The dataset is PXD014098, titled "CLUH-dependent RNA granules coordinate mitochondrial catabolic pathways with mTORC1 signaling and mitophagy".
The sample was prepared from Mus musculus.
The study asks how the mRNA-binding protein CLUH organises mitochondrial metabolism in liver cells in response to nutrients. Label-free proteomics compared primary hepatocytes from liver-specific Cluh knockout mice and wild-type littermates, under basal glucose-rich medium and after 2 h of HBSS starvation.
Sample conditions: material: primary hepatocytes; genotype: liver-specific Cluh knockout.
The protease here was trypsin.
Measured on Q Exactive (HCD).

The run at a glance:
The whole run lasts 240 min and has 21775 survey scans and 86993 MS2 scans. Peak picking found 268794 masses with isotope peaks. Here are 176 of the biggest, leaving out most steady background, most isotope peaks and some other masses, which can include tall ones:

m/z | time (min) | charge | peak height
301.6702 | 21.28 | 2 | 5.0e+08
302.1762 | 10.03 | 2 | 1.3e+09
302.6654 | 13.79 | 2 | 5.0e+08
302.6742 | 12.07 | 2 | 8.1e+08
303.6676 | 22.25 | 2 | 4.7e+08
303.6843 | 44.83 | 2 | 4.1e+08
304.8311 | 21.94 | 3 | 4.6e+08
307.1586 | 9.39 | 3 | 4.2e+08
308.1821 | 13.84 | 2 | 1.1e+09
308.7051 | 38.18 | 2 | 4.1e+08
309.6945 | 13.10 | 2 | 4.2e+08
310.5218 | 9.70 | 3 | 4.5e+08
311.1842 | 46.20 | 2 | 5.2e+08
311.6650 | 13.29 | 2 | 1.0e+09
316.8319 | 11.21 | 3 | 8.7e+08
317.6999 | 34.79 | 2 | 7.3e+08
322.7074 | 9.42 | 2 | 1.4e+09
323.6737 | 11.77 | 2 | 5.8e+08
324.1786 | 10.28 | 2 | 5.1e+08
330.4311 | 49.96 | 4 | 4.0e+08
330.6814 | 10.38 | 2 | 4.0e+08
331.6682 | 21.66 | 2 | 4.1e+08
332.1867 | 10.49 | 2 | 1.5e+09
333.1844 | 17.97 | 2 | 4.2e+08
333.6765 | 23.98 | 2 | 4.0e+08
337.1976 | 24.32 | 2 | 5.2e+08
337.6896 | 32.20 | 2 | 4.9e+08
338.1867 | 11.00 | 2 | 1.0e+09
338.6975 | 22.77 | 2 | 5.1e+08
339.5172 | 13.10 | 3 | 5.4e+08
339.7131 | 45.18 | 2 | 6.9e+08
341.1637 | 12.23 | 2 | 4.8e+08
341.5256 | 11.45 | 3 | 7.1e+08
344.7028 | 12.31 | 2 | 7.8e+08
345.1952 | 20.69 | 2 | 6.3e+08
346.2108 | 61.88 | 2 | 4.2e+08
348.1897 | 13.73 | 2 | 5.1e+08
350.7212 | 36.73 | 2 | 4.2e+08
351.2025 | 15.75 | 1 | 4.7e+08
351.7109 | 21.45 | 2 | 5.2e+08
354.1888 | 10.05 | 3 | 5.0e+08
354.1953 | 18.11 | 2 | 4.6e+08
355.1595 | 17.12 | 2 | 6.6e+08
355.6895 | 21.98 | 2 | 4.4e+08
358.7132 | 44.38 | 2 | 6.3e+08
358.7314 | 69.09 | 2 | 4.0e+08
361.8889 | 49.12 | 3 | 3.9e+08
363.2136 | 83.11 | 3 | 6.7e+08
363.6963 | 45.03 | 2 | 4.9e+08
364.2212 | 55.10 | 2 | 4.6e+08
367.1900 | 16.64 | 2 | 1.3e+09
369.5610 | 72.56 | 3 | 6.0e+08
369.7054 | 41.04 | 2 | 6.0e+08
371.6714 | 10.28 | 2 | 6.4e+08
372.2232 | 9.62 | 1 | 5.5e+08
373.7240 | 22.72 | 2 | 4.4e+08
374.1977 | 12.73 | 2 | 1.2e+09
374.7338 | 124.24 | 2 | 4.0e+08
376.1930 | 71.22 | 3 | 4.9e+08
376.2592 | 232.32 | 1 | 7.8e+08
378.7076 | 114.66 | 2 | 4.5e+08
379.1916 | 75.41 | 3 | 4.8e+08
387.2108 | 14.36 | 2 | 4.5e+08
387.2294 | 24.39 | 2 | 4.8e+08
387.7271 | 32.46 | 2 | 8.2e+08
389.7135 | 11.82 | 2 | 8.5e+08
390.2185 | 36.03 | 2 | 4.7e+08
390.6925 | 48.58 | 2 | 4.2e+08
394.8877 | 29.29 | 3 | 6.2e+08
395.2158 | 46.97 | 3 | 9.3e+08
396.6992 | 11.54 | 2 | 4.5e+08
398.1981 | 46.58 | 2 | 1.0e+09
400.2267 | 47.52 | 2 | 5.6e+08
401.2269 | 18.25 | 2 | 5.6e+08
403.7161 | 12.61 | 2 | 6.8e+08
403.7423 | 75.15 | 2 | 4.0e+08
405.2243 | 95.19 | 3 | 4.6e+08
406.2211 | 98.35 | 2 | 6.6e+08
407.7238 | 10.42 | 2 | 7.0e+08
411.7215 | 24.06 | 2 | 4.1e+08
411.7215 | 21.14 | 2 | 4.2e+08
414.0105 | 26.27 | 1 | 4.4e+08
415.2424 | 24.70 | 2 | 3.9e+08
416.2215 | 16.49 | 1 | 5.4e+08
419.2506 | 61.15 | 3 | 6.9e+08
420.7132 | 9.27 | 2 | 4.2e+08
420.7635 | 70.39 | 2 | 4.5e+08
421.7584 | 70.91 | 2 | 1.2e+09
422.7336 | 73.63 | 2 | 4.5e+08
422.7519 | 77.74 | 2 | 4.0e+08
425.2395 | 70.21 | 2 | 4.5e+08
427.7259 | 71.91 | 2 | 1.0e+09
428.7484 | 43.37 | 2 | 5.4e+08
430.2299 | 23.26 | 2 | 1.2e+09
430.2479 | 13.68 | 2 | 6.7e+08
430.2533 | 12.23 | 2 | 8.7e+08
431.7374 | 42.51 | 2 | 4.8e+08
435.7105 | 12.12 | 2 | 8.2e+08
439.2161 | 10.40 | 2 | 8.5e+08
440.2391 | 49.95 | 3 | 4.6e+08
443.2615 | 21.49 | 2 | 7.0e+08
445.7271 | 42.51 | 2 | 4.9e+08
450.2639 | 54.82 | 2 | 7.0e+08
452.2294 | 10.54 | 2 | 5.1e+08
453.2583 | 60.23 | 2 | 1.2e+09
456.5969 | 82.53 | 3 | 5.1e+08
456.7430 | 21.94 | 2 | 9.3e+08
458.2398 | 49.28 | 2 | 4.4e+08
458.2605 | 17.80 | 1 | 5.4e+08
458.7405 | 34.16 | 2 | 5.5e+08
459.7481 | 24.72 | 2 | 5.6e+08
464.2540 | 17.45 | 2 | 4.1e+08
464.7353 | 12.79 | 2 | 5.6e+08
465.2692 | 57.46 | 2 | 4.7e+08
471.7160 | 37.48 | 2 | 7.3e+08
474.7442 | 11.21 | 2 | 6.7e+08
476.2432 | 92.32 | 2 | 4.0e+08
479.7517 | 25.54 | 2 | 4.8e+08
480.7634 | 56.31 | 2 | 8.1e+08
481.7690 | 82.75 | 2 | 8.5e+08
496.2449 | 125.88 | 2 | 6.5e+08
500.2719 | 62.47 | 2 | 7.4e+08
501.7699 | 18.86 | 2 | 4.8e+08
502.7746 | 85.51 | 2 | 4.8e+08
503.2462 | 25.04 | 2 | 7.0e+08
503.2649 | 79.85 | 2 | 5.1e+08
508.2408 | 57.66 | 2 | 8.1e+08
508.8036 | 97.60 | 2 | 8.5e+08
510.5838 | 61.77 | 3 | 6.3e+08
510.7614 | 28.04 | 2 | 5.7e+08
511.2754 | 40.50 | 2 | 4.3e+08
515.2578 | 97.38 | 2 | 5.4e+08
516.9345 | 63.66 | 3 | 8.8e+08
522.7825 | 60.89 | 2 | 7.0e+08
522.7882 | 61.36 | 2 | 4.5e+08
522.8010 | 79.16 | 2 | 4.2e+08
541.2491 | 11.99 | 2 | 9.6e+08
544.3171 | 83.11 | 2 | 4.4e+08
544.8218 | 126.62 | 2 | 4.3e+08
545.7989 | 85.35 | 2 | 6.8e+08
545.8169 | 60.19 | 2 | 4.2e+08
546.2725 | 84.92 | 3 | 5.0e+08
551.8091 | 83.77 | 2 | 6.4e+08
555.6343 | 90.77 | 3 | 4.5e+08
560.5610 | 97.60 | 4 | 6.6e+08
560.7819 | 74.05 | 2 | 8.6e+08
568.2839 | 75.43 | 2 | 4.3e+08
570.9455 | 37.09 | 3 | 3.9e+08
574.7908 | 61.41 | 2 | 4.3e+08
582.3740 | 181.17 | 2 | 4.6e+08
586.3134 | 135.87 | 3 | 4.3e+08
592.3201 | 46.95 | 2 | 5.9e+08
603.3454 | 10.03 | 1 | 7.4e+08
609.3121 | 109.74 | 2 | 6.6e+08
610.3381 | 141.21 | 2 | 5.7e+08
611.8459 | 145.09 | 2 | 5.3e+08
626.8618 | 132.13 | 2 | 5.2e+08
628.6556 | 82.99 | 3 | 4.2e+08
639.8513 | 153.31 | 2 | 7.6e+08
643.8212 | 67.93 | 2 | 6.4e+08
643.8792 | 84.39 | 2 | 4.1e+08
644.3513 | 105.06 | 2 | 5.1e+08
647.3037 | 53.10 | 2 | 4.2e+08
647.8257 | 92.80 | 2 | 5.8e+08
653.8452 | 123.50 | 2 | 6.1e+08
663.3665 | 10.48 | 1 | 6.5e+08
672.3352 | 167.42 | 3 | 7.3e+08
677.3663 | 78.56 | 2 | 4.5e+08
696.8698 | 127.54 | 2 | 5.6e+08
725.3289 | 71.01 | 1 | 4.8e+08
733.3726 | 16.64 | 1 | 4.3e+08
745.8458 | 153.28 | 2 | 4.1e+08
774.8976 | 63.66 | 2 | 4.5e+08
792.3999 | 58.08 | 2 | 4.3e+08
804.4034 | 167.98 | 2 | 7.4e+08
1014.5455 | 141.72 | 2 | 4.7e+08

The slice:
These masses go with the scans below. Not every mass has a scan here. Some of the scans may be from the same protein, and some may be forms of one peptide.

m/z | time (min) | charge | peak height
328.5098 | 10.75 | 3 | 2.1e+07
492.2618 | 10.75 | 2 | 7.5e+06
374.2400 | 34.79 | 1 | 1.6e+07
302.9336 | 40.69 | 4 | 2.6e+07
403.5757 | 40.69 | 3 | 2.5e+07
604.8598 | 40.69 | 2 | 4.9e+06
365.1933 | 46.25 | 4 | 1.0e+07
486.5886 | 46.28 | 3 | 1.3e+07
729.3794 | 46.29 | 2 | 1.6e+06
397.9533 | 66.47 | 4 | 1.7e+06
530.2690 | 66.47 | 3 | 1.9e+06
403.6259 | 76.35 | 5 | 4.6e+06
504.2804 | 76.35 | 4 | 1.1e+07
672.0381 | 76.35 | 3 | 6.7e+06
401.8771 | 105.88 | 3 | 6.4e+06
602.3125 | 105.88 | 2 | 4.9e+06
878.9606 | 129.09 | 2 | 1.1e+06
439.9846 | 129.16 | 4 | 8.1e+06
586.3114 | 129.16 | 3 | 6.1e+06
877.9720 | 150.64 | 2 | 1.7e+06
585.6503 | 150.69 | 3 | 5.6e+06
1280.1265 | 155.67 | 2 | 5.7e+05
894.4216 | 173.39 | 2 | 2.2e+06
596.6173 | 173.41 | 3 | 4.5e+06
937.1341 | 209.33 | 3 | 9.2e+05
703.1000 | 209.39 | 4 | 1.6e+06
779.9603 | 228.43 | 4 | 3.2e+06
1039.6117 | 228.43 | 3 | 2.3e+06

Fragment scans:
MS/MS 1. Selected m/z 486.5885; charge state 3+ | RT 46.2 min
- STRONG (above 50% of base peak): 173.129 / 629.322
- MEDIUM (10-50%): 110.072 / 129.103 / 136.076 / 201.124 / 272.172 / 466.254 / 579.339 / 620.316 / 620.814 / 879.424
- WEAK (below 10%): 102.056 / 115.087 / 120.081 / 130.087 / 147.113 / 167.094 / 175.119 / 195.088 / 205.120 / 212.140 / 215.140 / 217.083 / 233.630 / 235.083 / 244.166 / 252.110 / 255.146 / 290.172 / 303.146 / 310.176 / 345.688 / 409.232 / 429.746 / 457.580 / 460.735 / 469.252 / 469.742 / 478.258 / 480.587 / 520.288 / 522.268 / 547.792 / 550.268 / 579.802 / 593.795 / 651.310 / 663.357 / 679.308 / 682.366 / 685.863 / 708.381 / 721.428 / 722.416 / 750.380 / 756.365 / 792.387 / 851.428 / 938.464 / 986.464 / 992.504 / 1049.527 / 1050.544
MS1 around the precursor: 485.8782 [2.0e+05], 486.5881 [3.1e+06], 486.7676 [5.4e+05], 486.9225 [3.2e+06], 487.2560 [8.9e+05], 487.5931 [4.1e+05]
Annotation: 175.119: y1 +R | 272.172: y2 +P | 409.232: y3 +H | 205.120: y3 2+ | 466.254: y4 +G | 233.630: y4 2+ | 579.339: y5 +L | 290.172: y5 2+ | 708.381: y6 +E | 938.464: y8 +TE | 469.742: y8 2+ | 547.792: y9 2+ +R | 629.322: y10 2+ +Y | 685.863: y11 2+ +L | 457.580: y11 3+ | 201.124: b2 +SL | 520.288: b4 +YR | 750.380: b6 +TE | 879.424: b7 +E | 992.504: b8 +L | 1049.527: b9 +G | 593.795: b10 2+ +H | 255.146: y2-NH3 | 345.688: y6-H2O 2+ | 460.735: y8-H2O 2+ | 620.316: y10-H2O 2+ | 620.814: y10-NH3 2+ | 173.129: a2 | 851.428: a7 | 480.587: prec-H2O 3+ | 167.094: int GH-CO | 195.088: int GH | 102.056: imm. E | 110.072: imm. H | 136.076: imm. Y
Putative IDs:
1. SLYRTEELGHPR	99%
From: Inorganic pyrophosphatase 2, mitochondrial (Ppa2, Q91VM9)

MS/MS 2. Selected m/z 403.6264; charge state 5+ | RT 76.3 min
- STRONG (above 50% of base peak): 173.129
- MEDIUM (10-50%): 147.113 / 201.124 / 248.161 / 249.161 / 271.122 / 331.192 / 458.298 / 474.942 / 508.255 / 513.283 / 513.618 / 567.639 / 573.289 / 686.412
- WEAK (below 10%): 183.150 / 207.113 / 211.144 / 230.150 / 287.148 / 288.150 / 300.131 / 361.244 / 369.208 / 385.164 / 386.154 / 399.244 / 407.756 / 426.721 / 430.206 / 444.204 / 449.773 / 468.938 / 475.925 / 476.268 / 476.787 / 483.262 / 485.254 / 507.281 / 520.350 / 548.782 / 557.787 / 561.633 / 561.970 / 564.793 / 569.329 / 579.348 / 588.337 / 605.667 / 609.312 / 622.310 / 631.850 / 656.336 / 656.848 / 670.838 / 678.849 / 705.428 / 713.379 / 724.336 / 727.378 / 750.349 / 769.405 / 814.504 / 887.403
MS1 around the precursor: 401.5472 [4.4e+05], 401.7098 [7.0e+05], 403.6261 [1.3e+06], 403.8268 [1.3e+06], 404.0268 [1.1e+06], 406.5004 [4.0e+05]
Annotation: 147.113: y1 +K | 248.161: y2 +T | 361.244: y3 +I | 458.298: y4 +P | 686.412: y6 +VE | 814.504: y7 +K | 407.756: y7 2+ | 474.942: y12 3+ | 513.283: y13 3+ +D | 567.639: y14 3+ +Y | 201.124: b2 +SI | 230.150: y2-H2O | 399.244: y7-NH3 2+ | 656.336: b11-NH3 2+ | 173.129: a2 | 183.150: int PI-CO | 211.144: int PI | 513.618: y13 3+ M+1
Putative IDs:
1. SILYDERSVHKVEPITK	99%
From: Proteasome subunit alpha type-2 (Psma2, P49722)

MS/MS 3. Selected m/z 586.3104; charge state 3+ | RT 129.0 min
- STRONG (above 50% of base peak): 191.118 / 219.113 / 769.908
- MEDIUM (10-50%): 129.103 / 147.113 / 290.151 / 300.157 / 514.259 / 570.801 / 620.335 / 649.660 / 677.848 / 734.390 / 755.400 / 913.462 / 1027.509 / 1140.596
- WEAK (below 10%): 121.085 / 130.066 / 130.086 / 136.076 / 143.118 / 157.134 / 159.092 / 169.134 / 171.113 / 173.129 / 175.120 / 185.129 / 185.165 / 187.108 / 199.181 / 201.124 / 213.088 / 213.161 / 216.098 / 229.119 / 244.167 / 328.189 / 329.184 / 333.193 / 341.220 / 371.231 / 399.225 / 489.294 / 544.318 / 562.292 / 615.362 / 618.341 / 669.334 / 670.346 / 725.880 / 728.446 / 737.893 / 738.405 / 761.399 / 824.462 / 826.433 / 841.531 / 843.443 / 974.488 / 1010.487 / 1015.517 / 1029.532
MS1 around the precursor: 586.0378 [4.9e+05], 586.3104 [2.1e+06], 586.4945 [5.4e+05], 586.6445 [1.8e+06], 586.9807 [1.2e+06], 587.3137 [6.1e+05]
Annotation: 147.113: y1 +K | 333.193: y2 +W | 489.294: y3 +R | 618.341: y4 +E | 755.400: y5 +H | 826.433: y6 +A | 913.462: y7 +S | 1027.509: y8 +N | 514.259: y8 2+ | 1140.596: y9 +I | 570.801: y9 2+ | 620.335: y10 2+ +V | 677.848: y11 2+ +D | 734.390: y12 2+ +L | 769.908: y13 2+ +A | 843.443: y14 2+ +F | 219.113: b2 +AF | 290.151: b3 +A | 129.103: y1-H2O | 130.086: y1-NH3 | 1010.487: y8-NH3 | 562.292: y9-NH3 2+ | 669.334: y11-NH3 2+ | 725.880: y12-NH3 2+ | 761.399: y13-NH3 2+ | 191.118: a2 | 157.134: int AL-CO | 185.129: int AL | 185.165: int VI-CO | 201.124: int LD-CO | 213.161: int VI | 229.119: int LD | 300.157: int ALD | 328.189: int LDV | 399.225: int ALDV | 159.092: imm. W
Putative IDs:
1. AFALDVINSAHERWK	99%
From: Inorganic pyrophosphatase 2, mitochondrial (Ppa2, Q91VM9)

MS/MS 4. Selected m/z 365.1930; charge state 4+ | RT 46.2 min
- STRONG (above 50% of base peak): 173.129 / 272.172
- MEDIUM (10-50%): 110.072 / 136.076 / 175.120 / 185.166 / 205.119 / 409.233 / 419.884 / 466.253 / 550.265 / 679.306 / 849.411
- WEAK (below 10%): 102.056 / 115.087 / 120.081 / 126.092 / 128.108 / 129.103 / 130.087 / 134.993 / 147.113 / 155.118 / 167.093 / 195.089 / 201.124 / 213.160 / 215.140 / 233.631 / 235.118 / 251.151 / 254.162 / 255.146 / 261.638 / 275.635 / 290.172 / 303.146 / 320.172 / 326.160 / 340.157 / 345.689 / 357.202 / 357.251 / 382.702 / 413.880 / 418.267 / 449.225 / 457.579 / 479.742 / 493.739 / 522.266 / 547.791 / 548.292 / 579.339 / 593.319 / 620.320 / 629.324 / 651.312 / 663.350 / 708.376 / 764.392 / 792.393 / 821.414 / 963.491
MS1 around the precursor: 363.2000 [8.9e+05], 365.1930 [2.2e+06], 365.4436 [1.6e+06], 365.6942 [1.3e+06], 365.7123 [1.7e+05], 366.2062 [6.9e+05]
Same neutral mass as scan 1, in a different charge state and at about the same time. The peaks in common include that scan's y4, y4 2+, y5, y5 2+, y6, y9 2+, y10 2+ and y11 3+.
Annotation: 175.120: y1 +R | 272.172: y2 +P | 409.233: y3 +H | 205.119: y3 2+ | 466.253: y4 +G | 233.631: y4 2+ | 579.339: y5 +L | 290.172: y5 2+ | 708.376: y6 +E | 547.791: y9 2+ +RTE | 629.324: y10 2+ +Y | 419.884: y10 3+ | 457.579: y11 3+ +L | 201.124: b2 +SL | 254.162: y2-H2O | 255.146: y2-NH3 | 449.225: y4-NH3 | 345.689: y6-H2O 2+ | 620.320: y10-H2O 2+ | 173.129: a2 | 167.093: int GH-CO | 195.089: int GH | 235.118: int HP | 320.172: int YR | 550.265: int YRTE | 102.056: imm. E | 110.072: imm. H | 136.076: imm. Y | 548.292: y9 2+ M+1
Putative IDs:
1. SLYRTEELGHPR	99%
From: Inorganic pyrophosphatase 2, mitochondrial (Ppa2, Q91VM9)

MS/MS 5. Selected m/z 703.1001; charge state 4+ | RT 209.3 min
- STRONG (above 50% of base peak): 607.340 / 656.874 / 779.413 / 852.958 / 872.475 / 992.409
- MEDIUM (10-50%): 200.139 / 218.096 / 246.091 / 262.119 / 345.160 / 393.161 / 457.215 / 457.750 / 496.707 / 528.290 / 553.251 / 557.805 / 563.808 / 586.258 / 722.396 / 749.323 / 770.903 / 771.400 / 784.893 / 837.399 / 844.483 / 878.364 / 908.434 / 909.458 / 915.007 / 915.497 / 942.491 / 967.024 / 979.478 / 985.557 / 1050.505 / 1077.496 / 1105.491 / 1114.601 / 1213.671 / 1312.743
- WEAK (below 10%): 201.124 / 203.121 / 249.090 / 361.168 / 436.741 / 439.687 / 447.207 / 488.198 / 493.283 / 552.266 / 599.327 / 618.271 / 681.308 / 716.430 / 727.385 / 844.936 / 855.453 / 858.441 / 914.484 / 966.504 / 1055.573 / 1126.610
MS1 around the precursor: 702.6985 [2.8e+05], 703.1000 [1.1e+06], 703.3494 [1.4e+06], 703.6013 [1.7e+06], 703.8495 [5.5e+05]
Annotation: 872.475: y7 | 436.741: y7 2+ | 985.557: y8 +I | 493.283: y8 2+ | 1114.601: y9 +E | 557.805: y9 2+ | 1213.671: y10 +V | 607.340: y10 2+ | 1312.743: y11 +V | 656.874: y11 2+ | 722.396: y12 2+ +M | 779.413: y13 2+ +N | 852.958: y14 2+ +F | 457.215: b4 | 586.258: b5 +E | 749.323: b6 +Y | 878.364: b7 +E | 439.687: b7 2+ | 992.409: b8 +N | 496.707: b8 2+ | 1105.491: b9 +L | 553.251: b9 2+ | 200.139: y2-H2O | 201.124: y2-NH3 | 855.453: y7-NH3 | 770.903: y13-NH3 2+ | 488.198: b8-NH3 2+ | 618.271: b10-NH3 2+ | 1077.496: a9 | 218.096: int NM-CO | 246.091: int NM | 262.119: int FN | 345.160: int NMV | 393.161: int FNM | 771.400: y13-NH3 2+ M+1
Putative IDs:
1. ARNDEYENLFNMVVEIPRWTNAK	99%
From: Inorganic pyrophosphatase 2, mitochondrial (Ppa2, Q91VM9)

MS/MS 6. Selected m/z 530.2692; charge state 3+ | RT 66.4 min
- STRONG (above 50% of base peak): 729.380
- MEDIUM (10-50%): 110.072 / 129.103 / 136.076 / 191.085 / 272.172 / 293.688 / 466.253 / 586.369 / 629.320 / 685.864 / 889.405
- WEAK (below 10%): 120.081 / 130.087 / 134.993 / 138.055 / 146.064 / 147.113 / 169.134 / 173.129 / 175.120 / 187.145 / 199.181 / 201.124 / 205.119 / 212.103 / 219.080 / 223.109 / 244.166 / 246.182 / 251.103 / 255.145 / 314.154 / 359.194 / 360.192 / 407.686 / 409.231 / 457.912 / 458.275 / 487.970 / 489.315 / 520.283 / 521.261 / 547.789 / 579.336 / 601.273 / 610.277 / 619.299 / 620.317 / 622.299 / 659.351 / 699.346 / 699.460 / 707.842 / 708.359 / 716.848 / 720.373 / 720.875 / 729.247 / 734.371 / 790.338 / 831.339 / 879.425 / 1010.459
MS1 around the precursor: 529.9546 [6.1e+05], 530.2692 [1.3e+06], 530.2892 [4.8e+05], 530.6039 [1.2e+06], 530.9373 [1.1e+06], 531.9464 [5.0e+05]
Relative to scan 1, the neutral mass is about 131.04 Da heavier. The peaks in common include that scan's y2, y3, y3 2+, y4, y5, y9 2+, y10 2+ and y11 2+. Shifted by that mass: scan 1's b7 to 1010.459 (b8 here).
Annotation: 175.120: y1 +R | 272.172: y2 +P | 409.231: y3 +H | 205.119: y3 2+ | 466.253: y4 +G | 579.336: y5 +L | 547.789: y9 2+ | 629.320: y10 2+ +Y | 685.864: y11 2+ +L | 729.380: y12 2+ +S | 219.080: b2 +MS | 1010.459: b8 | 707.842: b12 2+ | 255.145: y2-NH3 | 620.317: y10-H2O 2+ | 720.373: y12-H2O 2+ | 314.154: b3-H2O | 734.371: b6-H2O | 191.085: a2 | 173.129: int SL-CO | 201.124: int SL | 110.072: imm. H | 136.076: imm. Y | 720.875: y12-H2O 2+ M+1
Putative IDs:
1. MSLYRTEELGHPR	99%
From: Inorganic pyrophosphatase 2, mitochondrial (Ppa2, Q91VM9)

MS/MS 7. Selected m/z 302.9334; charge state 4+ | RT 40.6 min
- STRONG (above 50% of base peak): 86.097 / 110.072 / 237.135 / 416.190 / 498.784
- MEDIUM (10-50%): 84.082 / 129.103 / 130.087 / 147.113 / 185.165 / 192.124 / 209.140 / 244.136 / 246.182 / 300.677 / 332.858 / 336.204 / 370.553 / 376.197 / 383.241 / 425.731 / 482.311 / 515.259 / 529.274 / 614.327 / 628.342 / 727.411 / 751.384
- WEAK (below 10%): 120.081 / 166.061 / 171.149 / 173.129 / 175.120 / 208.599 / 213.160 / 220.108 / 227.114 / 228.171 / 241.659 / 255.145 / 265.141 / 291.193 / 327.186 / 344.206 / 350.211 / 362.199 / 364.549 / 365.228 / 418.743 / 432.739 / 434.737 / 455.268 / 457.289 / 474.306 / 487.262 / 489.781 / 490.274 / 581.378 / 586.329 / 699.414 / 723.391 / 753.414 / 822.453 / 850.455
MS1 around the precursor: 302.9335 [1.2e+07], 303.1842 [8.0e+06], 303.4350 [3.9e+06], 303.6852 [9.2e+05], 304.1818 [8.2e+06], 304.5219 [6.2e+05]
Annotation: 147.113: y1 +K | 246.182: y2 +V | 383.241: y3 +H | 192.124: y3 2+ | 482.311: y4 +V | 241.659: y4 2+ | 581.378: y5 +V | 291.193: y5 2+ | 455.268: y8 2+ +RGD | 498.784: y9 2+ +S | 332.858: y9 3+ | 370.553: y10 3+ +L | 213.160: b2 +VL | 628.342: b6 | 727.411: b7 +V | 129.103: y1-H2O | 130.087: y1-NH3 | 228.171: y2-H2O | 365.228: y3-H2O | 489.781: y9-H2O 2+ | 490.274: y9-NH3 2+ | 185.165: a2 | 699.414: a7 | 209.140: int VH-CO | 237.135: int VH | 336.204: int VVH | 416.190: int SRGD | 84.082: imm. K-NH3 | 86.097: imm. L/I | 110.072: imm. H
Putative IDs:
1. VLSRGDVVHVK	99%
From: Inorganic pyrophosphatase 2, mitochondrial (Ppa2, Q91VM9)

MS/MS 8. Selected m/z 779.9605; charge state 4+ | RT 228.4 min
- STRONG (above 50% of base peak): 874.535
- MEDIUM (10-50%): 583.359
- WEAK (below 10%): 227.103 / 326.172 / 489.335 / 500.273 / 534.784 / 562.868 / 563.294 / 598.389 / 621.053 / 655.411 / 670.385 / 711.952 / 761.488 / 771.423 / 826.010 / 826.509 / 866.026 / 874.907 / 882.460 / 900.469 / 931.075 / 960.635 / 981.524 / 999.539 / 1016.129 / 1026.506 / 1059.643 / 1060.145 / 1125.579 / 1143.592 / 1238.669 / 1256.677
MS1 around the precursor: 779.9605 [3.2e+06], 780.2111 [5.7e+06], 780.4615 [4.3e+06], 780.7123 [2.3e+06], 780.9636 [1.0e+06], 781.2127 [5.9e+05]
Annotation: 489.335: y8 2+ | 562.868: y9 2+ +F | 598.389: y10 2+ +A | 655.411: y11 2+ +N | 711.952: y12 2+ +L | 761.488: y13 2+ +V | 826.010: y14 2+ +E | 874.535: y15 2+ +P | 583.359: y15 3+ | 931.075: y16 2+ +I | 621.053: y16 3+ | 1016.129: y18 2+ +GL | 1059.643: y19 2+ +S | 670.385: b6 | 771.423: b7 +T | 900.469: b8 +E | 999.539: b9 +V | 1143.592: b11 +SG | 1256.677: b12 +L | 960.635: y8-NH3 | 866.026: y15-NH3 2+ | 882.460: b8-H2O | 981.524: b9-H2O | 1125.579: b11-H2O | 1238.669: b12-H2O | 227.103: int PE | 326.172: int PEV | 826.509: y14 2+ M+1 | 1060.145: y19 2+ M+1
Putative IDs:
1. VLEQSLTEVSGLIPEVLNAFPILLRIPR	99%
From: Cytochrome P450 2D9 (Cyp2d9, P11714)

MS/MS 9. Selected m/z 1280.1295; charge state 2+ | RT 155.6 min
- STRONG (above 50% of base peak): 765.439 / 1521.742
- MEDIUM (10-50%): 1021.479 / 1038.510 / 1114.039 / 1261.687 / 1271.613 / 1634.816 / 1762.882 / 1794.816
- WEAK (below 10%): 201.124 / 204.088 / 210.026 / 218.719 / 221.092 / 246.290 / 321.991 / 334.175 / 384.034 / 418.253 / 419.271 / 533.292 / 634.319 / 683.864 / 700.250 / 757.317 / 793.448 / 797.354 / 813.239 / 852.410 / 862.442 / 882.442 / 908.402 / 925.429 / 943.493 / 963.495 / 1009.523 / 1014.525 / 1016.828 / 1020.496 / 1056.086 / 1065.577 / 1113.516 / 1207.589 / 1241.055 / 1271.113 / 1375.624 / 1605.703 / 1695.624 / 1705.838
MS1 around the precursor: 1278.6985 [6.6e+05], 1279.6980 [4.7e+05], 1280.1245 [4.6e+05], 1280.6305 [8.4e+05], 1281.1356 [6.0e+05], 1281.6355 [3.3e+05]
Annotation: 765.439: y6 | 1009.523: y8 +ED | 1521.742: y12 | 1634.816: y13 +L | 1705.838: y14 +A | 1762.882: y15 +G | 963.495: y16 2+ +Y | 1020.496: y17 2+ +N | 221.092: b2 +GY | 334.175: b3 +I | 797.354: b6 +WNY | 925.429: b8 +GA | 1038.510: b9 +L | 1794.816: b15 | 862.442: y7-H2O | 908.402: b8-NH3 | 1021.479: b9-NH3 | 1271.113: prec-H2O 2+ | 1271.613: prec-NH3 2+ | 757.317: int PQTWED
Putative IDs:
1. GYIWNYGALPQTWEDPHLRDK	99%
From: Inorganic pyrophosphatase 2, mitochondrial (Ppa2, Q91VM9)

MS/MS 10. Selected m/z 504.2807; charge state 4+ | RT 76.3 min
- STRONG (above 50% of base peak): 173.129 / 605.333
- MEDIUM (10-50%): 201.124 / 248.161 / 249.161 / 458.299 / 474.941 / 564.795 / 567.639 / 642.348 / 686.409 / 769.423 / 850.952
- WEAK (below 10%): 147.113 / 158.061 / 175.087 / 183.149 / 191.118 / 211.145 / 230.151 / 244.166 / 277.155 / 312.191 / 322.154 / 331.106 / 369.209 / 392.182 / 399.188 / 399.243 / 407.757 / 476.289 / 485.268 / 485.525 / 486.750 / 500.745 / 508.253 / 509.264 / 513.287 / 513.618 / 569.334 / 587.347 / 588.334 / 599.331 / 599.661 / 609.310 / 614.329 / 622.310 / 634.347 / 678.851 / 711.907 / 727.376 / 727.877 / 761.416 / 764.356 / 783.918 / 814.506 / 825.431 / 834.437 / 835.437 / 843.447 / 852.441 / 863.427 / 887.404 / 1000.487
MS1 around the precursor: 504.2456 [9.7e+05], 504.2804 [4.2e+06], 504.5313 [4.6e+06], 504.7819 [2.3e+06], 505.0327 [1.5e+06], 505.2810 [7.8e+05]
The same neutral mass as scan 2, in a different charge state and at about the same time. Recurring here: that scan's y2, y4, y6, y7, y7 2+, y12 3+, y13 3+ and y14 3+.
Annotation: 147.113: y1 +K | 248.161: y2 +T | 458.299: y4 +PI | 587.347: y5 +E | 686.409: y6 +V | 814.506: y7 +K | 407.757: y7 2+ | 476.289: y8 2+ +H | 569.334: y10 2+ +SV | 711.907: y12 2+ +ER | 474.941: y12 3+ | 769.423: y13 2+ +D | 513.287: y13 3+ | 850.952: y14 2+ +Y | 567.639: y14 3+ | 605.333: y15 3+ +L | 201.124: b2 +SI | 230.151: y2-H2O | 399.243: y7-NH3 2+ | 173.129: a2 | 183.149: int PI-CO | 211.145: int PI | 249.161: int LY-CO | 277.155: int LY | 312.191: int PIT | 392.182: int LYD | 513.618: y13 3+ M+1
Putative IDs:
1. SILYDERSVHKVEPITK	99%
From: Proteasome subunit alpha type-2 (Psma2, P49722)

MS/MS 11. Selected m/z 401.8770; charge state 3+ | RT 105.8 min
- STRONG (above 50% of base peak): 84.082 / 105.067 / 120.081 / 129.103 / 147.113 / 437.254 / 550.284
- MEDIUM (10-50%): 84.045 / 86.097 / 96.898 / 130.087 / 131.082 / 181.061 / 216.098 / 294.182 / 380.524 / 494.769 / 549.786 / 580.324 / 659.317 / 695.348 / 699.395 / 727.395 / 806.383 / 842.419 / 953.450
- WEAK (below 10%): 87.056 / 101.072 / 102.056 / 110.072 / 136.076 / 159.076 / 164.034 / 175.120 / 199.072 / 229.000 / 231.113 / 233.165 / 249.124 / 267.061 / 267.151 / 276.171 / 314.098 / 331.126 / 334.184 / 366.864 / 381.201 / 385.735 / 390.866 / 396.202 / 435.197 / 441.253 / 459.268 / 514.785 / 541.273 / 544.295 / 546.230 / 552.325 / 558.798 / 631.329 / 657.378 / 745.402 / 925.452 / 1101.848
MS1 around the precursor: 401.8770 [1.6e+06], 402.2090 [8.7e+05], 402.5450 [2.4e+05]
Annotation: 147.113: y1 +K | 294.182: y2 +F | 441.253: y3 +F | 437.254: y6 2+ +YRL | 494.769: y7 2+ +D | 558.798: y8 2+ +Q | 216.098: b2 +SQ | 331.126: b3 +D | 129.103: y1-H2O | 130.087: y1-NH3 | 276.171: y2-H2O | 549.786: y8-H2O 2+ | 550.284: y8-NH3 2+ | 199.072: b2-NH3 | 314.098: b3-NH3 | 396.202: prec-NH3 3+ | 435.197: int DYR | 580.324: int YRLF | 84.045: imm. Q-NH3 | 84.082: imm. K-NH3 | 86.097: imm. L/I | 101.072: imm. Q | 120.081: imm. F | 136.076: imm. Y
Putative IDs:
1. SQDYRLFFK	99%
From: Inorganic pyrophosphatase 2, mitochondrial (Ppa2, Q91VM9)

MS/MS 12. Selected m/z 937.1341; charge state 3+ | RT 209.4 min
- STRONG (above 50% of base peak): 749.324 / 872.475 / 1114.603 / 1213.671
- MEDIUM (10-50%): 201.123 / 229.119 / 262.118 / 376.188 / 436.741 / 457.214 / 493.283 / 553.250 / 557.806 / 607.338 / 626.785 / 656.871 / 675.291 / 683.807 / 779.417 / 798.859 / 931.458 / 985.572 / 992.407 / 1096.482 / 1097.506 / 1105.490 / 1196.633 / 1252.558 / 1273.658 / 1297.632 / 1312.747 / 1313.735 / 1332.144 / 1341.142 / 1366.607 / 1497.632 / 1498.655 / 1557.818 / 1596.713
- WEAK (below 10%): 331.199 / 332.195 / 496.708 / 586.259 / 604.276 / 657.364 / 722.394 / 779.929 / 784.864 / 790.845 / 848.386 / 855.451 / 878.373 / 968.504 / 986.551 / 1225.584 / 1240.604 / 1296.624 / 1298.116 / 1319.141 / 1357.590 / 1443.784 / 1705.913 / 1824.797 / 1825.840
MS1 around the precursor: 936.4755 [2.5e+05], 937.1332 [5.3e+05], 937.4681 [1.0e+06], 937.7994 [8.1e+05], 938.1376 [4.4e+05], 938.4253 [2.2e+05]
The same neutral mass as scan 5, at another charge and at about the same time. Recurring here: scan 5's y9, y9 2+, y10, y10 2+, y11, y11 2+, y12 2+ and y13 2+.
Annotation: 332.195: y3 +NAK | 872.475: y7 | 436.741: y7 2+ | 985.572: y8 +I | 493.283: y8 2+ | 1114.603: y9 +E | 557.806: y9 2+ | 1213.671: y10 +V | 607.338: y10 2+ | 1312.747: y11 +V | 656.871: y11 2+ | 1443.784: y12 +M | 722.394: y12 2+ | 1557.818: y13 +N | 779.417: y13 2+ | 457.214: b4 | 586.259: b5 +E | 749.324: b6 +Y | 878.373: b7 +E | 992.407: b8 +N | 496.708: b8 2+ | 1105.490: b9 +L | 553.250: b9 2+ | 1252.558: b10 +F | 626.785: b10 2+ | 1366.607: b11 +N | 683.807: b11 2+ | 1497.632: b12 +M | 1596.713: b13 +V | 798.859: b13 2+ | 848.386: b14 2+ +V | 1296.624: b21 2+ | 1332.144: b22 2+ +A | 201.123: y2-NH3 | 855.451: y7-NH3 | 1196.633: y10-NH3 | 1225.584: y20-H2O 2+ | 675.291: b11-NH3 2+ | 931.458: prec-NH3 3+ | 229.119: int VE | 262.118: int FN
Putative IDs:
1. ARNDEYENLFNMVVEIPRWTNAK	99%
From: Inorganic pyrophosphatase 2, mitochondrial (Ppa2, Q91VM9)

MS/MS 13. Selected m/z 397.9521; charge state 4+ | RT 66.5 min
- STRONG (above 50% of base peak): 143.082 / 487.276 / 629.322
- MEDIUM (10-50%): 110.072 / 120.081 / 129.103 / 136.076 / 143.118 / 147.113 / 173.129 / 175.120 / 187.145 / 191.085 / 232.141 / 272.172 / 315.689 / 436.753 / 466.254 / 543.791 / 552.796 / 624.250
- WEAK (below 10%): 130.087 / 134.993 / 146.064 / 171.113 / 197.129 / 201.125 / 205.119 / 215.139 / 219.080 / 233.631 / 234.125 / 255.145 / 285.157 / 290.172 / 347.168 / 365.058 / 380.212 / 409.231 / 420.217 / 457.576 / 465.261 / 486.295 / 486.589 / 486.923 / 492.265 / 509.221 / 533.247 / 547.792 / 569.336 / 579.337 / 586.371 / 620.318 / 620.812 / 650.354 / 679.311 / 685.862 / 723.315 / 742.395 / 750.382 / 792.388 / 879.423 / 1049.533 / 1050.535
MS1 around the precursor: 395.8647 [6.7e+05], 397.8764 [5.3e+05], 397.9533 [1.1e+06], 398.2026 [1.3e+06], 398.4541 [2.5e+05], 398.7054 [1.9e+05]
Same neutral mass as scan 6, at another charge and at about the same time. The peaks in common include that scan's y2, y3, y3 2+, y4, y5, y9 2+, y10 2+ and y11 2+.
Annotation: 175.120: y1 +R | 272.172: y2 +P | 409.231: y3 +H | 205.119: y3 2+ | 466.254: y4 +G | 233.631: y4 2+ | 579.337: y5 +L | 290.172: y5 2+ | 547.792: y9 2+ | 629.322: y10 2+ +Y | 685.862: y11 2+ +L | 457.576: y11 3+ | 486.589: y12 3+ +S | 219.080: b2 +MS | 255.145: y2-NH3 | 620.318: y10-H2O 2+ | 620.812: y10-NH3 2+ | 191.085: a2 | 110.072: imm. H | 136.076: imm. Y | 486.923: y12 3+ M+1
Putative IDs:
1. MSLYRTEELGHPR	99%
From: Inorganic pyrophosphatase 2, mitochondrial (Ppa2, Q91VM9)

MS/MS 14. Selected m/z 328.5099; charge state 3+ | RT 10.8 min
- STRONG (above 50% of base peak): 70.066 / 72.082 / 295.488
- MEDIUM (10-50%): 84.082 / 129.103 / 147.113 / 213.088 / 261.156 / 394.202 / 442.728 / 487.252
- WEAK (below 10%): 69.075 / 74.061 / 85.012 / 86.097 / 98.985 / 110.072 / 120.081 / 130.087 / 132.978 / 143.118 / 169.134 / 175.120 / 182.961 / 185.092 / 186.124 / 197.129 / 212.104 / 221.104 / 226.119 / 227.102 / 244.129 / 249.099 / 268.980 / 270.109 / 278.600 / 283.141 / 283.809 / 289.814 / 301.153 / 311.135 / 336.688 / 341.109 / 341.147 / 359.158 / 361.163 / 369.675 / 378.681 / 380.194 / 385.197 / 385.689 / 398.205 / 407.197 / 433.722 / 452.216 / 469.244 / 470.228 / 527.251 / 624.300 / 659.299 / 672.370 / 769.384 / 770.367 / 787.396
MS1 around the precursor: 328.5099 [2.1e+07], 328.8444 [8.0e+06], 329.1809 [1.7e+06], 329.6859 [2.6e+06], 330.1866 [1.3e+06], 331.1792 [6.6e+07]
Annotation: 147.113: y1 +K | 74.061: y1 2+ | 261.156: y2 +N | 487.252: y4 +PE | 244.129: y4 2+ | 672.370: y6 +GK | 336.688: y6 2+ | 787.396: y7 +D | 394.202: y7 2+ | 442.728: y8 2+ +P | 295.488: y8 3+ | 197.129: b2 +VP | 129.103: y1-H2O | 130.087: y1-NH3 | 469.244: y4-H2O | 470.228: y4-NH3 | 769.384: y7-H2O | 770.367: y7-NH3 | 385.197: y7-H2O 2+ | 385.689: y7-NH3 2+ | 433.722: y8-H2O 2+ | 169.134: a2 | 185.092: int PD-CO | 186.124: int GK | 213.088: int PD | 227.102: int PE | 270.109: int PDG | 301.153: int DGK | 341.147: int PEN | 398.205: int PDGK | 624.300: int PDGKPE | 70.066: imm. P | 72.082: imm. V | 84.082: imm. K-NH3
Putative IDs:
1. VPDGKPENK	99%
From: Inorganic pyrophosphatase 2, mitochondrial (Ppa2, Q91VM9)

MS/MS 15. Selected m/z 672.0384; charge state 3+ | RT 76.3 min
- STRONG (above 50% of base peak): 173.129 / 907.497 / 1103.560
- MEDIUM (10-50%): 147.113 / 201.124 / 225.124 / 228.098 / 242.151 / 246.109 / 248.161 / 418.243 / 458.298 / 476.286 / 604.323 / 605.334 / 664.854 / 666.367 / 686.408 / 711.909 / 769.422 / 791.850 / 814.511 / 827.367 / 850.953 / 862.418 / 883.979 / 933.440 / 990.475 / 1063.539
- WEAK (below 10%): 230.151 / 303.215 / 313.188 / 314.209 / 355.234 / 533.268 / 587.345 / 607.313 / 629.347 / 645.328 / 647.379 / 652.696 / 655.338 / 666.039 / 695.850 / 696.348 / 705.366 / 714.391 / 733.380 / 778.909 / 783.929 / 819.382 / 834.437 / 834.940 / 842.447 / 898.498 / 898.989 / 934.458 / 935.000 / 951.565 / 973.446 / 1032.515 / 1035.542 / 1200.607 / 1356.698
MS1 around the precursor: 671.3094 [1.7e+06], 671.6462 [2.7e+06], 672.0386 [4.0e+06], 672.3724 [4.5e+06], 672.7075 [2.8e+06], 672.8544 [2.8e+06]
Same neutral mass as scan 10, in a different charge state and at about the same time. The peaks in common include that scan's y5, y6, y7, y8 2+, y12 2+, y13 2+, y14 2+ and y15 3+.
Annotation: 147.113: y1 +K | 248.161: y2 +T | 458.298: y4 +PI | 587.345: y5 +E | 686.408: y6 +V | 814.511: y7 +K | 951.565: y8 +H | 476.286: y8 2+ | 711.909: y12 2+ | 769.422: y13 2+ +D | 850.953: y14 2+ +Y | 907.497: y15 2+ +L | 605.334: y15 3+ | 201.124: b2 +SI | 314.209: b3 +L | 1063.539: b9 | 1200.607: b10 +H | 664.854: b11 2+ +K | 714.391: b12 2+ +V | 778.909: b13 2+ +E | 883.979: b15 2+ +PI | 230.151: y2-H2O | 842.447: y14-NH3 2+ | 898.498: y15-H2O 2+ | 898.989: y15-NH3 2+ | 173.129: a2 | 666.039: prec-H2O 3+ | 666.367: prec-NH3 3+
Putative IDs:
1. SILYDERSVHKVEPITK	99%
From: Proteasome subunit alpha type-2 (Psma2, P49722)

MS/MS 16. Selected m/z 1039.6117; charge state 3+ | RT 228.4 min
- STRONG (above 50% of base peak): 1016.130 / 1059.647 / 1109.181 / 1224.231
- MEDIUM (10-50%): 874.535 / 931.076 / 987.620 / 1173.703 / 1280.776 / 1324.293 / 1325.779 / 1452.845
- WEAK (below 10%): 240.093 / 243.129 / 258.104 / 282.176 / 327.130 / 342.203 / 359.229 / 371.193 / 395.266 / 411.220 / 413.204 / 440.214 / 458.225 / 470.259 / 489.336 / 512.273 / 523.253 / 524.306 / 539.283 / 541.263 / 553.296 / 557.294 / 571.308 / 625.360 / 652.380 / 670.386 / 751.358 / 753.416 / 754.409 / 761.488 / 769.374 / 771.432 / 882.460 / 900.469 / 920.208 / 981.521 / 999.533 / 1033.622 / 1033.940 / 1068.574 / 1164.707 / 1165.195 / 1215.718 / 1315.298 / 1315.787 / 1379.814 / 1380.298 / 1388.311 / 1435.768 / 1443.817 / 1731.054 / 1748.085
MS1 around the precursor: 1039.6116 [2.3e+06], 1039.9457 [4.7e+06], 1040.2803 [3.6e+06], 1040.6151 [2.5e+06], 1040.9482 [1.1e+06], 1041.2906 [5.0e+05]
The same neutral mass as scan 8, at another charge and at about the same time. The peaks in common include scan 8's b8, b9, y8 2+, y13 2+, y15 2+, y16 2+, y18 2+ and y19 2+.
Annotation: 489.336: y8 2+ | 761.488: y13 2+ | 874.535: y15 2+ +PE | 931.076: y16 2+ +I | 987.620: y17 2+ +L | 1016.130: y18 2+ +G | 1059.647: y19 2+ +S | 1109.181: y20 2+ +V | 1173.703: y21 2+ +E | 1224.231: y22 2+ +T | 1280.776: y23 2+ +L | 1324.293: y24 2+ +S | 1388.311: y25 2+ +Q | 1452.845: y26 2+ +E | 342.203: b3 +VLE | 470.259: b4 +Q | 557.294: b5 +S | 670.386: b6 +L | 771.432: b7 +T | 900.469: b8 +E | 999.533: b9 +V | 1731.054: y15-NH3 | 1164.707: y21-H2O 2+ | 1165.195: y21-NH3 2+ | 1215.718: y22-NH3 2+ | 1315.787: y24-NH3 2+ | 1379.814: y25-NH3 2+ | 1443.817: y26-H2O 2+ | 539.283: b5-H2O | 753.416: b7-H2O | 754.409: b7-NH3 | 882.460: b8-H2O | 981.521: b9-H2O | 1068.574: b10-H2O | 1033.940: prec-NH3 3+ | 371.193: int LEQ | 458.225: int LEQS | 553.296: int PEVLN
Putative IDs:
1. VLEQSLTEVSGLIPEVLNAFPILLRIPR	99%
From: Cytochrome P450 2D9 (Cyp2d9, P11714)

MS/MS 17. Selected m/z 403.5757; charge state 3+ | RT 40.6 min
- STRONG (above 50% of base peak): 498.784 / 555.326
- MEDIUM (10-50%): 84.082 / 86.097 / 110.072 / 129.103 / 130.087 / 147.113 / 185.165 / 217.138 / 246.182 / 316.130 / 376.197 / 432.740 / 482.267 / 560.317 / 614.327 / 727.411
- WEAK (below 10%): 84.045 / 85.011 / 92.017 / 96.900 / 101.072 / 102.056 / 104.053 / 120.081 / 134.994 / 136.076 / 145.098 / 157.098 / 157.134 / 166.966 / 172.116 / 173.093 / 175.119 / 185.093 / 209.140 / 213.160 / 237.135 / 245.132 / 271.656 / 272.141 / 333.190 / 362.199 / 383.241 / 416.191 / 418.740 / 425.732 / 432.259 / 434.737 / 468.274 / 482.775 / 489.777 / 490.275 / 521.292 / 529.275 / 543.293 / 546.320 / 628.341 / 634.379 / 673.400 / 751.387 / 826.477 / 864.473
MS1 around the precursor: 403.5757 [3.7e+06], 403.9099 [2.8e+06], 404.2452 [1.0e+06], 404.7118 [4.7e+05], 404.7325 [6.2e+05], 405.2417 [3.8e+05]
The same neutral mass as scan 7, at another charge and at about the same time. Shared peaks include scan 7's b2, b6, b7, y1, y2, y3 and y9 2+.
Annotation: 147.113: y1 +K | 246.182: y2 +V | 383.241: y3 +H | 498.784: y9 2+ | 555.326: y10 2+ +L | 213.160: b2 +VL | 628.341: b6 | 727.411: b7 +V | 826.477: b8 +V | 129.103: y1-H2O | 130.087: y1-NH3 | 489.777: y9-H2O 2+ | 490.275: y9-NH3 2+ | 546.320: y10-H2O 2+ | 185.165: a2 | 209.140: int VH-CO | 237.135: int VH | 416.191: int SRGD | 84.082: imm. K-NH3 | 86.097: imm. L/I | 110.072: imm. H
Putative IDs:
1. VLSRGDVVHVK	99%
From: Inorganic pyrophosphatase 2, mitochondrial (Ppa2, Q91VM9)

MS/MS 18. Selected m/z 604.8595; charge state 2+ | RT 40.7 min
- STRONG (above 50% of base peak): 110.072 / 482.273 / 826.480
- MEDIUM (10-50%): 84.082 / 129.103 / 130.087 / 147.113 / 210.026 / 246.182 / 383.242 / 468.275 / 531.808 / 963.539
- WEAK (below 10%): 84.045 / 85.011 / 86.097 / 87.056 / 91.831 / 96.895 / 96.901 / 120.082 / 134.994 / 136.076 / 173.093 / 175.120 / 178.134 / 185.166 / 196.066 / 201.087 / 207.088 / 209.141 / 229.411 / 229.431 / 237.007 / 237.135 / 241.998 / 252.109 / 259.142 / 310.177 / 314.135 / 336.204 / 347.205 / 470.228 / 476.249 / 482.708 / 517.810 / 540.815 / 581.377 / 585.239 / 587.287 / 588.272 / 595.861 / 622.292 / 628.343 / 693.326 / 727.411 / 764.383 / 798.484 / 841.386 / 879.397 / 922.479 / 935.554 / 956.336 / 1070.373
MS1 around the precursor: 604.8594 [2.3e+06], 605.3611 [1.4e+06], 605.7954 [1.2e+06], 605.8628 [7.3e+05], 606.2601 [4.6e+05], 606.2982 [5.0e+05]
Same neutral mass as scan 7, in a different charge state and at about the same time. The peaks in common include scan 7's b6, b7, y1, y2, y3 and y5.
Annotation: 147.113: y1 +K | 246.182: y2 +V | 383.242: y3 +H | 581.377: y5 +VV | 628.343: b6 | 727.411: b7 +V | 826.480: b8 +V | 963.539: b9 +H | 482.273: b9 2+ | 531.808: b10 2+ +V | 129.103: y1-H2O | 130.087: y1-NH3 | 185.166: a2 | 798.484: a8 | 595.861: prec-H2O 2+ | 209.141: int VH-CO | 237.135: int VH | 336.204: int VVH | 84.082: imm. K-NH3 | 86.097: imm. L/I | 110.072: imm. H
Putative IDs:
1. VLSRGDVVHVK	95%
From: Inorganic pyrophosphatase 2, mitochondrial (Ppa2, Q91VM9)

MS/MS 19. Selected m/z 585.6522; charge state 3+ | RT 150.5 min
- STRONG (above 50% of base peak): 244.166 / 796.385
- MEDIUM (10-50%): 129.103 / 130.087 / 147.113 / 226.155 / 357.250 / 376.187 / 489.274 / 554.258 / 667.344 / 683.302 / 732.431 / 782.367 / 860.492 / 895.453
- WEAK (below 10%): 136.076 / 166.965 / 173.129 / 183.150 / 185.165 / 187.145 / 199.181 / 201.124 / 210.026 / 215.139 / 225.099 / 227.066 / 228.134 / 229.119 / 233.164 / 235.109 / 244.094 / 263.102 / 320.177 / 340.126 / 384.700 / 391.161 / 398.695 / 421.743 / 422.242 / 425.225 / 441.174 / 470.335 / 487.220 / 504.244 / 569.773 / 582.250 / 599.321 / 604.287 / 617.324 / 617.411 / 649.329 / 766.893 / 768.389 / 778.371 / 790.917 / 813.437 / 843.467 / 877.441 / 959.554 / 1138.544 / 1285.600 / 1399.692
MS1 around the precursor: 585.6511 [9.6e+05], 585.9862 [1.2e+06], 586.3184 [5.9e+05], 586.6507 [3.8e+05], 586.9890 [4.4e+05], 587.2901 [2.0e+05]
Annotation: 147.113: y1 +K | 244.166: y2 +P | 357.250: y3 +I | 470.335: y4 +L | 732.431: y6 +DF | 860.492: y7 +Q | 959.554: y8 +V | 215.139: b2 +IT | 554.258: b5 +SHD | 667.344: b6 +I | 796.385: b7 +E | 398.695: b7 2+ | 895.453: b8 +V | 1138.544: b10 +QD | 569.773: b10 2+ | 1285.600: b11 +F | 129.103: y1-H2O | 130.087: y1-NH3 | 226.155: y2-H2O | 843.467: y7-NH3 | 421.743: y7-H2O 2+ | 649.329: b6-H2O | 778.371: b7-H2O | 877.441: b8-H2O | 187.145: a2 | 768.389: a7 | 201.124: int DI-CO | 225.099: int SH | 228.134: int VQ | 229.119: int DI | 235.109: int DF-CO | 244.094: int QD | 263.102: int DF | 340.126: int SHD | 376.187: int DFL | 391.161: int QDF | 441.174: int TSHD | 489.274: int DFLI | 504.244: int QDFL
Putative IDs:
1. ITSHDIEVQDFLIPK	99%
From: Cytochrome P450 2D9 (Cyp2d9, P11714)

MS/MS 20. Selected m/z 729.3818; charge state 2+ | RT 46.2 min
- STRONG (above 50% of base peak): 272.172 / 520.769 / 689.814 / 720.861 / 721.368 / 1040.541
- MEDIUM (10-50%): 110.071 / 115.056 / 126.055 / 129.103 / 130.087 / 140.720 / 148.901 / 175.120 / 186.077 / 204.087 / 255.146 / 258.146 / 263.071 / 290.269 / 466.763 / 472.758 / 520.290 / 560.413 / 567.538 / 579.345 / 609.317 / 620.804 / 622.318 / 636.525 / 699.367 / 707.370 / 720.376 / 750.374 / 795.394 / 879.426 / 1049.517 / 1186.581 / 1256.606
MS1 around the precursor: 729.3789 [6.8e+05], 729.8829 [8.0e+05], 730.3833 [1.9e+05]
Same neutral mass as scan 1, in a different charge state and at about the same time. The peaks in common include that scan's b4, b6, b7, b9, y1, y2 and y5.
Annotation: 175.120: y1 +R | 272.172: y2 +P | 579.345: y5 +LGH | 520.290: b4 | 750.374: b6 +TE | 879.426: b7 +E | 1049.517: b9 +LG | 1186.581: b10 +H | 255.146: y2-NH3 | 620.804: y10-NH3 2+ | 720.376: prec-H2O 2+ | 720.861: prec-NH3 2+ | 110.071: imm. H | 721.368: prec-NH3 2+ M+1
Putative IDs:
1. SLYRTEELGHPR	99%
From: Inorganic pyrophosphatase 2, mitochondrial (Ppa2, Q91VM9)

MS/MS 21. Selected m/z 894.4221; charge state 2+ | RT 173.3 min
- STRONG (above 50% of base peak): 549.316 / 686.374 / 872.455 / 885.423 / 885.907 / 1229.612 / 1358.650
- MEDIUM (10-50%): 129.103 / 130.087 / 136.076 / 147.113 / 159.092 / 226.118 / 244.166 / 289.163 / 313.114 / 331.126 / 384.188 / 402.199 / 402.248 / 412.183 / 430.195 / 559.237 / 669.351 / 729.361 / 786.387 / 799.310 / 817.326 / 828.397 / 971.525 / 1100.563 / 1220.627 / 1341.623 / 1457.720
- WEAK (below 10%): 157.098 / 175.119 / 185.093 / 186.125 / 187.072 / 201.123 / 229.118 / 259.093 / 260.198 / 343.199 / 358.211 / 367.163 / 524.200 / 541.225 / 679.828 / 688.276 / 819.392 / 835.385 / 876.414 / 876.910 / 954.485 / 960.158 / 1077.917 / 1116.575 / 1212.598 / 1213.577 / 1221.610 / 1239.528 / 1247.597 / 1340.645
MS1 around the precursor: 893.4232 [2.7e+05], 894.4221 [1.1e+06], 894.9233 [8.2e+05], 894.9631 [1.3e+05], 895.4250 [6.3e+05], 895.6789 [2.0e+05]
Annotation: 289.163: y2 +RN | 402.248: y3 +L | 549.316: y4 +F | 686.374: y5 +H | 872.455: y6 +W | 971.525: y7 +V | 1100.563: y8 +E | 1229.612: y9 +E | 1358.650: y10 +E | 679.828: y10 2+ | 1457.720: y11 +V | 729.361: y11 2+ | 786.387: y12 2+ +N | 331.126: b3 +ESN | 430.195: b4 +V | 559.237: b5 +E | 688.276: b6 +E | 817.326: b7 +E | 1239.528: b10 +VWH | 828.397: b13 2+ +FLR | 669.351: y5-NH3 | 1340.645: y10-H2O | 1341.623: y10-NH3 | 313.114: b3-H2O | 412.183: b4-H2O | 541.225: b5-H2O | 799.310: b7-H2O | 819.392: b13-H2O 2+ | 402.199: a4 | 885.423: prec-H2O 2+ | 885.907: prec-NH3 2+ | 201.123: int VE-CO | 229.118: int VE | 259.093: int EE | 159.092: imm. W
Putative IDs:
1. ESNVEEEVWHFLRN	99%
From: Inorganic pyrophosphatase 2, mitochondrial (Ppa2, Q91VM9)

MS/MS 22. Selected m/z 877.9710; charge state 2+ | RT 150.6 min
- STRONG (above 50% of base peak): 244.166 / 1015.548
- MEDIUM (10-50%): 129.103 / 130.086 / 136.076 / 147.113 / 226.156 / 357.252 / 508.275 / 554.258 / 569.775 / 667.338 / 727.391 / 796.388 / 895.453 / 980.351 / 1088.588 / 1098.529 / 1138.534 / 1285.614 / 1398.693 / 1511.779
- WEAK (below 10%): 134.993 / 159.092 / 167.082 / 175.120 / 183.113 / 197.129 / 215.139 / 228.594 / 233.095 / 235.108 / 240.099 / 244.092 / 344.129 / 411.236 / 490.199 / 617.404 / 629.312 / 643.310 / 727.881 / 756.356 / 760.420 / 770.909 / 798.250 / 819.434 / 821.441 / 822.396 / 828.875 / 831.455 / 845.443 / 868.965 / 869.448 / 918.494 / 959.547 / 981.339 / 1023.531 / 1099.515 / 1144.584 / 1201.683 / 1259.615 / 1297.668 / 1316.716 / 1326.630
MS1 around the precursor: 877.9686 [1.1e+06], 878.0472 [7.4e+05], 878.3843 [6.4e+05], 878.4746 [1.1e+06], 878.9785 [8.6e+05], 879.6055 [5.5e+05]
The same neutral mass as scan 19, in a different charge state and at about the same time. Shared peaks include that scan's b8, b10, b10 2+, b11, y1, y2, y3 and y8.
Annotation: 147.113: y1 +K | 244.166: y2 +P | 357.252: y3 +I | 617.404: y5 +FL | 959.547: y8 +VQD | 1088.588: y9 +E | 1201.683: y10 +I | 1316.716: y11 +D | 727.391: y12 2+ +H | 770.909: y13 2+ +S | 821.441: y14 2+ +T | 215.139: b2 +IT | 554.258: b5 +SHD | 667.338: b6 +I | 796.388: b7 +E | 895.453: b8 +V | 1138.534: b10 +QD | 569.775: b10 2+ | 1285.614: b11 +F | 643.310: b11 2+ | 1398.693: b12 +L | 1511.779: b13 +I | 129.103: y1-H2O | 130.086: y1-NH3 | 226.156: y2-H2O | 197.129: b2-H2O | 868.965: prec-H2O 2+ | 869.448: prec-NH3 2+ | 244.092: int QD
Putative IDs:
1. ITSHDIEVQDFLIPK	99%
From: Cytochrome P450 2D9 (Cyp2d9, P11714)

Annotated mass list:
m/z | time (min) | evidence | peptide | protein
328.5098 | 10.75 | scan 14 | VPDGKPENK | Ppa2
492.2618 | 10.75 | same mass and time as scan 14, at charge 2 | VPDGKPENK | Ppa2
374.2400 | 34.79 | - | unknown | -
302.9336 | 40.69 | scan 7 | VLSRGDVVHVK | Ppa2
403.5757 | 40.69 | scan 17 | VLSRGDVVHVK | Ppa2
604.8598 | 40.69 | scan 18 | VLSRGDVVHVK | Ppa2
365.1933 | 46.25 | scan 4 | SLYRTEELGHPR | Ppa2
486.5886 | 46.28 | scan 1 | SLYRTEELGHPR | Ppa2
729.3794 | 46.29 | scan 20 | SLYRTEELGHPR | Ppa2
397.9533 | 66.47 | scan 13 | MSLYRTEELGHPR | Ppa2
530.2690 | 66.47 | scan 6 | MSLYRTEELGHPR | Ppa2
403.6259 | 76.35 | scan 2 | SILYDERSVHKVEPITK | Psma2
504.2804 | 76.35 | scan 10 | SILYDERSVHKVEPITK | Psma2
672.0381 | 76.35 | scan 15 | SILYDERSVHKVEPITK | Psma2
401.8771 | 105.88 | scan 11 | SQDYRLFFK | Ppa2
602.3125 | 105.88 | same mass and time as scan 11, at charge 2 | SQDYRLFFK | Ppa2
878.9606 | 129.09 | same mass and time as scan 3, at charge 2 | AFALDVINSAHERWK | Ppa2
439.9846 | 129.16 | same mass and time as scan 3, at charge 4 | AFALDVINSAHERWK | Ppa2
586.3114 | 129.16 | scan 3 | AFALDVINSAHERWK | Ppa2
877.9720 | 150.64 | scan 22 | ITSHDIEVQDFLIPK | Cyp2d9
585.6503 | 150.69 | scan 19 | ITSHDIEVQDFLIPK | Cyp2d9
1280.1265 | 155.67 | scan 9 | GYIWNYGALPQTWEDPHLRDK | Ppa2
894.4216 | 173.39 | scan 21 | ESNVEEEVWHFLRN | Ppa2
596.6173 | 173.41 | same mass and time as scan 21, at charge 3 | ESNVEEEVWHFLRN | Ppa2
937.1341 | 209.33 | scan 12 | ARNDEYENLFNMVVEIPRWTNAK | Ppa2
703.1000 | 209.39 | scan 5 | ARNDEYENLFNMVVEIPRWTNAK | Ppa2
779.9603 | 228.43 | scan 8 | VLEQSLTEVSGLIPEVLNAFPILLRIPR | Cyp2d9
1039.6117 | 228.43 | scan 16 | VLEQSLTEVSGLIPEVLNAFPILLRIPR | Cyp2d9

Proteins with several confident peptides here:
- Scans 1, 3, 4, 5, 6, 7, 9, 11, 12, 13, 14, 17, 18, 20 and 21: 9 peptides of Inorganic pyrophosphatase 2, mitochondrial (Ppa2, Q91VM9). These scans cover residues 27-48, 78-100, 132-152, 172-182, 238-246, 257-271 and 317-330 of its 330 residues.
- Scans 8, 16, 19 and 22: 2 peptides of Cytochrome P450 2D9 (Cyp2d9, P11714). These scans cover residues 211-238 and 380-394 of its 504 residues.